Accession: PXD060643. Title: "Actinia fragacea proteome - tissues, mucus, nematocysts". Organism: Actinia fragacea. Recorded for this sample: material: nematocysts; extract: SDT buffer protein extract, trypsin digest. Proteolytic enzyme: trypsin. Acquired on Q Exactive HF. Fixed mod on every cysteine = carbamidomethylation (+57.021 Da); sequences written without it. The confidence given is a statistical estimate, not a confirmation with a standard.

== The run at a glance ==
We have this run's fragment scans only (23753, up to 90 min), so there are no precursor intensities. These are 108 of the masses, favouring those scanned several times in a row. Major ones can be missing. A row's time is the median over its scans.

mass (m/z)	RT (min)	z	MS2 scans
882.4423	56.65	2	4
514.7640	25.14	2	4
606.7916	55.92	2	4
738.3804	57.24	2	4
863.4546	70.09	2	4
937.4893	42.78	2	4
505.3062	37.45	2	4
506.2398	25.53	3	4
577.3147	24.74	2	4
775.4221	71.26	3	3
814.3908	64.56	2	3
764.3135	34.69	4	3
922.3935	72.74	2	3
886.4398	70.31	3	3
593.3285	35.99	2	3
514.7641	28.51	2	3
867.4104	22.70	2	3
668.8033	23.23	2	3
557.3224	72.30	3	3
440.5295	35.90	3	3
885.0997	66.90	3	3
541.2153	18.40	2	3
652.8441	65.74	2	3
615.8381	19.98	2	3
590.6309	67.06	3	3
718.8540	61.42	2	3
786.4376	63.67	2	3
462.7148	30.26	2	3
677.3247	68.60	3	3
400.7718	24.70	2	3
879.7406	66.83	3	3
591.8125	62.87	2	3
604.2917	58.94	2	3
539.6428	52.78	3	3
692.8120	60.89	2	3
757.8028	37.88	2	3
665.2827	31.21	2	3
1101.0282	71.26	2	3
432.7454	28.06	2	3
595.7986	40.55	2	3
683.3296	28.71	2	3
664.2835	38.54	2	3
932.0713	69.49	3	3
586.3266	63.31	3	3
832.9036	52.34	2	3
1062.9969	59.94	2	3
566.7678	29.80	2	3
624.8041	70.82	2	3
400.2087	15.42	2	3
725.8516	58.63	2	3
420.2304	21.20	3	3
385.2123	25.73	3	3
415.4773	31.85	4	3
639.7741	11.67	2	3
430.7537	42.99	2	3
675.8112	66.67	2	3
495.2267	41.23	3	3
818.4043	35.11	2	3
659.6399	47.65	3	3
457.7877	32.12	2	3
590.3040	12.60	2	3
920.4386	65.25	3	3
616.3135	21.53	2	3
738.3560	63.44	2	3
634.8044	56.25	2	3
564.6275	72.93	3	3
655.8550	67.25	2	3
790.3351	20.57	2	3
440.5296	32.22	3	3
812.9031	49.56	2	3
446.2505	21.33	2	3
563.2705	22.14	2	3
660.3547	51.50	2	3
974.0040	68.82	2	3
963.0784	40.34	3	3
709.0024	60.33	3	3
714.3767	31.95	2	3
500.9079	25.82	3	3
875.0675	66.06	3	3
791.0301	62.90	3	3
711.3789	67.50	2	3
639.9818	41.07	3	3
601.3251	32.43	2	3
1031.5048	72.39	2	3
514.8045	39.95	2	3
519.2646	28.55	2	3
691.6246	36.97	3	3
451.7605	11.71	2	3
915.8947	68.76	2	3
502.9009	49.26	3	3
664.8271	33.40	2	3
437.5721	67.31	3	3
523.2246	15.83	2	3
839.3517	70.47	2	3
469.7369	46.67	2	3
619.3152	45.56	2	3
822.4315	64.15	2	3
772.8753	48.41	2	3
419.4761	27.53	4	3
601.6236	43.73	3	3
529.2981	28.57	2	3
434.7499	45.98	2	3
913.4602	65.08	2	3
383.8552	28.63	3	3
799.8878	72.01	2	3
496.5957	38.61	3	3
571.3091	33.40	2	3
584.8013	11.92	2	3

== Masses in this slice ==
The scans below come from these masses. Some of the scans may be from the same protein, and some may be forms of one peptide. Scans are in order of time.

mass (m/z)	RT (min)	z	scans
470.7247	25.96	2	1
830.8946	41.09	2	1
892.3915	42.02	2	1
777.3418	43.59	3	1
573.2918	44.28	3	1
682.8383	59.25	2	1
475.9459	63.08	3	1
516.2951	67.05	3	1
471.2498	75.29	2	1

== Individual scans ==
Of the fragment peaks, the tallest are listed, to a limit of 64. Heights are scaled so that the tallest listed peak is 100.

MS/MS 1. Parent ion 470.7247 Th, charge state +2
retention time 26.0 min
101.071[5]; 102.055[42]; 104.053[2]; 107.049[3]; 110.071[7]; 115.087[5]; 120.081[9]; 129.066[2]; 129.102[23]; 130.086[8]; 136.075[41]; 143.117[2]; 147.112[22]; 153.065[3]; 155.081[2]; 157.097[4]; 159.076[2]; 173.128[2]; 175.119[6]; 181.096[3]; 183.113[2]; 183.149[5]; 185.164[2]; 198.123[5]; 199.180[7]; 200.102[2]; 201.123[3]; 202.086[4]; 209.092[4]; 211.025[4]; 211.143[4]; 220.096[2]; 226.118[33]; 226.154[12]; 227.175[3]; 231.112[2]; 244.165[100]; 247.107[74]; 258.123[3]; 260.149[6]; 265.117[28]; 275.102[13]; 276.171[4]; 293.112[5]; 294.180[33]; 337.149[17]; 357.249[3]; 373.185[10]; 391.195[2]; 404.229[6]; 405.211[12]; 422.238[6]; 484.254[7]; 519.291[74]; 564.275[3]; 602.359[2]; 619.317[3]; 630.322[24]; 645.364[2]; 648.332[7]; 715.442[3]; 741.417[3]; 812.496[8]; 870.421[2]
Sequence: EYEPQFK
Match probability: 99%
Source protein: Isocitrate dehydrogenase [NADP] (LOC116303639, A0A6P8IQ88, Actinia tenebrosa)
Interpreted peaks:
519.291 → y4
102.055 → a1
136.075 → Imm-Y
226.118 → int(PQ)
294.180 → y2
265.117 → a2
630.322 → y5-H2O
129.102 → y1-H2O
147.112 → y1
275.102 → b2-H2O
405.211 → y3-NH3
373.185 → int(PQF)
120.081 → Imm-F
130.086 → y1-NH3
648.332 → y5
422.238 → y3
260.149 → y4²⁺
404.229 → y3-H2O
293.112 → b2
101.071 → Imm-Q
198.123 → int(PQ-CO)
276.171 → y2-H2O

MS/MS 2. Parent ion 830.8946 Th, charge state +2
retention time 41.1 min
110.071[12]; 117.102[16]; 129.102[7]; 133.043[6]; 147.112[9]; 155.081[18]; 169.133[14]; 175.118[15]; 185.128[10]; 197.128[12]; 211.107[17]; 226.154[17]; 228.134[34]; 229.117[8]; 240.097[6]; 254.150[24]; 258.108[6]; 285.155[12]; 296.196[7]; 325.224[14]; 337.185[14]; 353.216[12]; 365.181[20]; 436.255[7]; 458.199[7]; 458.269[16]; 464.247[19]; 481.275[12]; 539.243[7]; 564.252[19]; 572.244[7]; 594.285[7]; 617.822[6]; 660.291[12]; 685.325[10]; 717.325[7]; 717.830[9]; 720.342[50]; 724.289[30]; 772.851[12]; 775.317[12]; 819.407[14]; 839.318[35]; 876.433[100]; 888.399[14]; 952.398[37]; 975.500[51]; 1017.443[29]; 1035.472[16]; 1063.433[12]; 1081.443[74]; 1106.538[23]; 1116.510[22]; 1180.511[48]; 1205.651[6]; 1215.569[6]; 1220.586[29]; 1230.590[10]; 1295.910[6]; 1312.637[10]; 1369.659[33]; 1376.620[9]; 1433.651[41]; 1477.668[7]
Sequence: VQGPVVELDGDEM[+15.9949]TR
Match probability: 99%
Source protein: Isocitrate dehydrogenase [NADP] (LOC116303639, A0A6P8IQ88, Actinia tenebrosa)
Interpreted peaks:
1081.443 → y9
1180.511 → y10
1433.651 → y13
952.398 → y8
839.318 → y7
228.134 → b2
1369.659 → y13-CH4SO
724.289 → y6
1017.443 → y9-CH4SO
254.150 → int(GPV)
1116.510 → y10-CH4SO
365.181 → b4-NH3
464.247 → b5-NH3
211.107 → b2-NH3
175.118 → y1
888.399 → y8-CH4SO
481.275 → b5
660.291 → y6-CH4SO
1063.433 → y9-H2O
772.851 → y14-NH3²⁺
353.216 → int(GPVV)
775.317 → y7-CH4SO
285.155 → b3
1312.637 → y12-CH4SO
717.830 → y13²⁺ M+1
1376.620 → y12
296.196 → int(PVV)
717.325 → y13²⁺

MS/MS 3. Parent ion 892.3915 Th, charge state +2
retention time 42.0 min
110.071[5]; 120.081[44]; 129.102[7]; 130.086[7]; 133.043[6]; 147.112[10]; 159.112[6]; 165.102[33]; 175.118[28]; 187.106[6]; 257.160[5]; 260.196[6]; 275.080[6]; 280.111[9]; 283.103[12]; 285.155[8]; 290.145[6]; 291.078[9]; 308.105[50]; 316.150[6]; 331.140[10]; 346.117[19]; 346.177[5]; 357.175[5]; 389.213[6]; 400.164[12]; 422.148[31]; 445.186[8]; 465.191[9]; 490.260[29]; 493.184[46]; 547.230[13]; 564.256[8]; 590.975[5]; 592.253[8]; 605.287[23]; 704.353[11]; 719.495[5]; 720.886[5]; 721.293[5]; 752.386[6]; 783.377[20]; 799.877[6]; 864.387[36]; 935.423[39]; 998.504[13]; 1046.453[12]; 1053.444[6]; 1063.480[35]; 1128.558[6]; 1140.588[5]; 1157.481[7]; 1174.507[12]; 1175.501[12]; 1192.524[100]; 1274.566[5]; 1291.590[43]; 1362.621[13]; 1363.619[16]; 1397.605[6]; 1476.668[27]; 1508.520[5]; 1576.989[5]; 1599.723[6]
Sequence: FCNAVEQACVDTVDR
Match probability: 99%
Source protein: Isocitrate dehydrogenase [NADP] (LOC116303639, A0A6P8IQ88, Actinia tenebrosa)
Interpreted peaks:
1192.524 → y10
308.105 → b2
493.184 → b4
120.081 → Imm-F
1291.590 → y11
935.423 → y8
864.387 → y7
1063.480 → y9
422.148 → b3
490.260 → y4
175.118 → y1
1476.668 → y13
605.287 → y5
346.117 → int(CNA)
1363.619 → y12 M+1
1362.621 → y12
1175.501 → y10-NH3
1046.453 → y9-NH3
1174.507 → y10-H2O
704.353 → y6
331.140 → int(ACV)
280.111 → a2
465.191 → a4
445.186 → int(CNAV)
564.256 → a5
285.155 → int(NAV)
592.253 → b5
275.080 → int(CN)
290.145 → y2
316.150 → int(VDT)
133.043 → Imm-C(cam)
389.213 → y3
721.293 → b6
357.175 → int(VEQ)
1274.566 → y11-NH3

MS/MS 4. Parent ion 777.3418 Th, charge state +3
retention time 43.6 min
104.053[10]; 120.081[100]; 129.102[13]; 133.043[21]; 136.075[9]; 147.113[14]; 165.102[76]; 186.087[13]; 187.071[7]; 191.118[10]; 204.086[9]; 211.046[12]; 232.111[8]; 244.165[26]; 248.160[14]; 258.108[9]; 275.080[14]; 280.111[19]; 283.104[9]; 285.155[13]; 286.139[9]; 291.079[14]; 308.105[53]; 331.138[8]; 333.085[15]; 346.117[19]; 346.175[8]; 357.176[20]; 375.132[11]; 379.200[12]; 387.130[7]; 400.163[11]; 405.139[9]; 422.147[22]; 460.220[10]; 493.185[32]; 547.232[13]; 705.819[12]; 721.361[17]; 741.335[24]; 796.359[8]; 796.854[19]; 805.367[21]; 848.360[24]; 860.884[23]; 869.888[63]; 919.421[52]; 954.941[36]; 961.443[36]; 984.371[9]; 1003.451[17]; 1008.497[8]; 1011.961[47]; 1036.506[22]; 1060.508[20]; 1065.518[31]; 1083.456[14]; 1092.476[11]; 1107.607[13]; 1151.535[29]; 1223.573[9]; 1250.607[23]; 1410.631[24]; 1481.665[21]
Compared with scan 3, the neutral mass is about 546.24 Da heavier. Recurring here: that scan's b2, b3 and b4. Moved by the same mass: that scan's y1 to 721.361 (y6 here), y4 to 1036.506 (y9 here), y5 to 1151.535 (y10 here), y6 to 1250.607 (y11 here), y7 to 1410.631 (y12 here).
Sequence: FCNAVEQACVDTVDRGEMTK
Match probability: 99%
Source protein: Isocitrate dehydrogenase [NADP] (LOC116303639, A0A6P8IQ88, Actinia tenebrosa)
Interpreted peaks:
120.081 → Imm-F
869.888 → y15²⁺
308.105 → b2
919.421 → y16²⁺
1011.961 → y18²⁺
954.941 → y17²⁺
493.185 → b4
1151.535 → y10
1410.631 → y12
741.335 → y13²⁺
1250.607 → y11
860.884 → y15-H2O²⁺
422.147 → b3
1036.506 → y9
133.043 → Imm-C(cam)
805.367 → y14²⁺
1481.665 → y13
357.176 → int(VEQ)
346.117 → int(CNA)
280.111 → a2
796.854 → y14-NH3²⁺
721.361 → y6
1003.451 → y18-NH3²⁺
147.113 → y1
1083.456 → b19-H2O²⁺
275.080 → int(CN)
248.160 → y2
285.155 → int(NAV)
186.087 → int(NA)
129.102 → y1-H2O
705.819 → y12²⁺
379.200 → y3
375.132 → int(CVD)
104.053 → Imm-M
258.108 → int(EQ)
796.359 → y14-H2O²⁺
187.071 → int(GE)

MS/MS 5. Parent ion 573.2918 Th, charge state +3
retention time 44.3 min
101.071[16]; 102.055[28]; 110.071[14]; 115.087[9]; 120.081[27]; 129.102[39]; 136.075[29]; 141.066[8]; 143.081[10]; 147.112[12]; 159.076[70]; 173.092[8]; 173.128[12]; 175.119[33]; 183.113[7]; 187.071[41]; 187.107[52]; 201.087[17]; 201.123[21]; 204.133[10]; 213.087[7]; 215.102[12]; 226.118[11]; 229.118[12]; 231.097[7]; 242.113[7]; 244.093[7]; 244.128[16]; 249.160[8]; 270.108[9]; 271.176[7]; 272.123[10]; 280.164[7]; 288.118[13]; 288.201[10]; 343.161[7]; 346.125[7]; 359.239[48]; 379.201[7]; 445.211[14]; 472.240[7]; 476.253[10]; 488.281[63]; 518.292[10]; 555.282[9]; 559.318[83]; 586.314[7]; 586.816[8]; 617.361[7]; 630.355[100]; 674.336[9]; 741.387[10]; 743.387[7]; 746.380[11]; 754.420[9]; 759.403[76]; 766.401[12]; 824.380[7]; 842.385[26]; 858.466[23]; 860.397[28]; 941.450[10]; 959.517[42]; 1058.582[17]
Sequence: DATEDKVTVEAAEAIR
Match probability: 99%
Source protein: Isocitrate dehydrogenase [NADP] (LOC116303639, A0A6P8IQ88, Actinia tenebrosa)
Interpreted peaks:
630.355 → y6
559.318 → y5
759.403 → y7
159.076 → a2
488.281 → y4
359.239 → y3
959.517 → y9
187.071 → b2
175.119 → y1
102.055 → Imm-E
860.397 → b8
842.385 → b8-H2O
858.466 → y8
201.123 → int(VT)
1058.582 → y10
201.087 → int(EA)
244.128 → int(DK)
288.118 → b3
173.128 → int(VT-CO)
229.118 → int(VE)
766.401 → y14²⁺
741.387 → y7-H2O
272.123 → int(EAA)
941.450 → b9-H2O
143.081 → int(AA)
288.201 → y2
270.108 → b3-H2O
115.087 → int(AA-CO)
173.092 → int(AT)
231.097 → int(TE)
280.164 → y5²⁺
343.161 → int(AAEA)
271.176 → y2-NH3
346.125 → int(TED)
472.240 → int(EDKV)
213.087 → int(TE-H2O)
183.113 → int(VT-H2O)

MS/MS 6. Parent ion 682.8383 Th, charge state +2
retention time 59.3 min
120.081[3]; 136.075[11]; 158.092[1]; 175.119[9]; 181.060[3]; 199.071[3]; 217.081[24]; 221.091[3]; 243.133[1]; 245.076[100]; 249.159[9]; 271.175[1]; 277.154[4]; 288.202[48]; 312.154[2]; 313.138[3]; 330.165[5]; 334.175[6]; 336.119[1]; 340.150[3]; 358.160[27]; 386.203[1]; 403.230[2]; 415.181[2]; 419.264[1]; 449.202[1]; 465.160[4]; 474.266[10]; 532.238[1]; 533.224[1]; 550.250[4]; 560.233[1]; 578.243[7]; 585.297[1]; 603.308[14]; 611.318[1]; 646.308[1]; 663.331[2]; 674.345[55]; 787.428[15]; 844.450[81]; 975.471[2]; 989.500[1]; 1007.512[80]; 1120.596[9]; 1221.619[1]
Sequence: DEIYGIAEADLR
Match probability: 99%
Source protein: Failed axon connections homolog (LOC116292858, A0A6P8HM51, Actinia tenebrosa)
Interpreted peaks:
245.076 → b2
844.450 → y8
1007.512 → y9
674.345 → y6
288.202 → y2
358.160 → b3
217.081 → a2
787.428 → y7
603.308 → y5
136.075 → Imm-Y
474.266 → y4
1120.596 → y10
175.119 → y1
249.159 → int(IY-CO)
578.243 → b5
334.175 → int(IYG)
330.165 → a3
277.154 → int(IY)
550.250 → a5
340.150 → b3-H2O
221.091 → int(YG)
403.230 → y3
243.133 → int(EI)
585.297 → y5-H2O
271.175 → y2-NH3
158.092 → y1-NH3
560.233 → b5-H2O
989.500 → y9-H2O
386.203 → y3-NH3

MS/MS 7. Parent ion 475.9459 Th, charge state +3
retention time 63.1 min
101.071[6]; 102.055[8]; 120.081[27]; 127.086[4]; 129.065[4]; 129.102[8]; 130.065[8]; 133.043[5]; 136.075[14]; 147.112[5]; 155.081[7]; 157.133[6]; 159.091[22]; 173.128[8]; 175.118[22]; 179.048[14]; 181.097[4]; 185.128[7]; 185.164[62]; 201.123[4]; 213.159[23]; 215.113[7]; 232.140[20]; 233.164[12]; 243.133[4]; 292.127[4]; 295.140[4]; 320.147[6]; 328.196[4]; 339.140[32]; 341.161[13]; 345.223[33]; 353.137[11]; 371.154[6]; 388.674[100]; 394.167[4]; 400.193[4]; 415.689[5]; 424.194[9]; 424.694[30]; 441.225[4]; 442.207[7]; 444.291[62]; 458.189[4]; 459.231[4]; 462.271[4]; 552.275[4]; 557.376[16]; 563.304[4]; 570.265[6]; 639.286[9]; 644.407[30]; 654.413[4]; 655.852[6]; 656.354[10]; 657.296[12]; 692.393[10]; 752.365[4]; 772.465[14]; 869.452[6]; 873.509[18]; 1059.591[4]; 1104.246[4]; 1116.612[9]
Sequence: IVPGWTQSIVIGR
Match probability: 99%
Source protein: Isocitrate dehydrogenase [NADP] (LOC116303639, A0A6P8IQ88, Actinia tenebrosa)
Interpreted peaks:
185.164 → a2
444.291 → y4
345.223 → y3
644.407 → y6
213.159 → b2
159.091 → Imm-W
175.118 → y1
232.140 → y2
873.509 → y8
557.376 → y5
772.465 → y7
341.161 → int(PGW)
657.296 → int(PGWTQS)
1116.612 → y10
173.128 → int(SI-CO)
155.081 → int(PG)
442.207 → int(PGWT)
215.113 → y2-NH3
101.071 → Imm-Q
869.452 → b8
570.265 → int(PGWTQ)
127.086 → int(PG-CO)
201.123 → int(SI)
1059.591 → y9
328.196 → y3-NH3

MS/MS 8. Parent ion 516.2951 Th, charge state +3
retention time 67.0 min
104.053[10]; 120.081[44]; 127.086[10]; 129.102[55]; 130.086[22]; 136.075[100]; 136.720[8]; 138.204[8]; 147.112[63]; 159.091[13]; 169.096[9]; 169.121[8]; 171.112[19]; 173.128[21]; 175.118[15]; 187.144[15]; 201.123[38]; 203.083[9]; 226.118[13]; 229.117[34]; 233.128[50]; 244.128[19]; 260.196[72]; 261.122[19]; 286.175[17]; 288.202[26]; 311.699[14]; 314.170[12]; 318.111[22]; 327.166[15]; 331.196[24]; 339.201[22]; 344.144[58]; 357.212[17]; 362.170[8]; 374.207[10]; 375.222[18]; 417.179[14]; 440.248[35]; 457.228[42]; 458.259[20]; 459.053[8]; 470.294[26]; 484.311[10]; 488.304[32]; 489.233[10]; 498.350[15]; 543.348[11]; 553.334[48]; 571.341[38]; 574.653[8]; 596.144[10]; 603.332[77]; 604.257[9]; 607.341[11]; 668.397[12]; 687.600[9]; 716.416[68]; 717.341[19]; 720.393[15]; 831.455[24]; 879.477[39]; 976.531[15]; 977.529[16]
Sequence: DKLITPYLDLDIK
Match probability: 99%
Source protein: Isocitrate dehydrogenase [NADP] (LOC116303639, A0A6P8IQ88, Actinia tenebrosa)
Interpreted peaks:
136.075 → Imm-Y
603.332 → y5
260.196 → y2
716.416 → y6
147.112 → y1
344.144 → int(DLD)
129.102 → y1-H2O
233.128 → int(PY-CO)
553.334 → b5-H2O
457.228 → int(LDLD)
879.477 → y7
201.123 → int(LD-CO)
571.341 → b5
229.117 → int(LD)
488.304 → y4
470.294 → b4
831.455 → b7
339.201 → b3-H2O
130.086 → y1-NH3
717.341 → int(PYLDLD)
244.128 → b2
261.122 → int(PY)
375.222 → y3
357.212 → b3
286.175 → b5²⁺
977.529 → y8 M+1
976.531 → y8
226.118 → b2-H2O
668.397 → b6
543.348 → a5
489.233 → int(PYLD)
374.207 → int(PYL)
362.170 → int(TPY)

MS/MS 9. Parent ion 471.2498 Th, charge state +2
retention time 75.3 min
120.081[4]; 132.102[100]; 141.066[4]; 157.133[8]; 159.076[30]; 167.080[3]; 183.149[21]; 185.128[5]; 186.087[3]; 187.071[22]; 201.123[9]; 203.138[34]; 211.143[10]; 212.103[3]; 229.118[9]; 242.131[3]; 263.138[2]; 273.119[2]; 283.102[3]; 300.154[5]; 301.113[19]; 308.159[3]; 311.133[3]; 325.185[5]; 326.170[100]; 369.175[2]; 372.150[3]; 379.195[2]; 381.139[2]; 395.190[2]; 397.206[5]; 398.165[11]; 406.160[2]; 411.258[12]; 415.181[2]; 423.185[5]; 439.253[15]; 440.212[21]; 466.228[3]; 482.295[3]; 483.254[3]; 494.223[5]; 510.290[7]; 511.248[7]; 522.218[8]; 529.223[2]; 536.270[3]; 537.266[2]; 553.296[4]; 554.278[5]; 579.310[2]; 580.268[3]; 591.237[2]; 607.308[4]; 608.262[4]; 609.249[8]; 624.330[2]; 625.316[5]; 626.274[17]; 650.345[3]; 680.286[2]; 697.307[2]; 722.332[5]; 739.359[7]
Sequence: DANPIDIAL
Match probability: 99%
Source protein: Cytochrome c oxidase subunit 5B, mitochondrial-like (LOC116293576, A0A6P8HW62, Actinia tenebrosa)
Interpreted peaks:
132.102 → y1
326.170 → int(PID)
203.138 → y2
159.076 → a2
187.071 → b2
440.212 → int(NPID)
183.149 → int(PI-CO)
301.113 → b3
626.274 → b6
439.253 → int(PIDI)
398.165 → b4
211.143 → int(PI)
201.123 → int(ID-CO)
229.118 → int(ID)
609.249 → b6-NH3
510.290 → int(PIDIA)
739.359 → b7
511.248 → b5
300.154 → int(DIA)
325.185 → int(NPI)
494.223 → b5-NH3
722.332 → b7-NH3
185.128 → y2-H2O
608.262 → b6-H2O
186.087 → int(AN)
483.254 → a5
212.103 → int(NP)
283.102 → b3-H2O
381.139 → b4-NH3
273.119 → a3

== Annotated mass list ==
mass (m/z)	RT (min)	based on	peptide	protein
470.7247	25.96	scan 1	EYEPQFK	Isocitrate dehydrogenase [NADP] (A0A6P8IQ88)
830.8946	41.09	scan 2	VQGPVVELDGDEM[+15.9949]TR	Isocitrate dehydrogenase [NADP] (A0A6P8IQ88)
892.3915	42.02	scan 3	FCNAVEQACVDTVDR	Isocitrate dehydrogenase [NADP] (A0A6P8IQ88)
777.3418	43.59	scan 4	FCNAVEQACVDTVDRGEMTK	Isocitrate dehydrogenase [NADP] (A0A6P8IQ88)
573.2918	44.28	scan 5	DATEDKVTVEAAEAIR	Isocitrate dehydrogenase [NADP] (A0A6P8IQ88)
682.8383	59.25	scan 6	DEIYGIAEADLR	Failed axon connections homolog (A0A6P8HM51)
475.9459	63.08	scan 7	IVPGWTQSIVIGR	Isocitrate dehydrogenase [NADP] (A0A6P8IQ88)
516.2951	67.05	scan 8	DKLITPYLDLDIK	Isocitrate dehydrogenase [NADP] (A0A6P8IQ88)
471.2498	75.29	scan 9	DANPIDIAL	Cytochrome c oxidase subunit 5B, mitochondrial-like (A0A6P8HW62)

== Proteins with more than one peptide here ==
- Scans 1, 2, 3, 4, 5, 7 and 8: 7 peptides of Isocitrate dehydrogenase [NADP] (LOC116303639, A0A6P8IQ88, Actinia tenebrosa). These scans cover residues 44-58, 66-78, 88-103, 158-170, 271-277 and 392-411 of its 448 residues.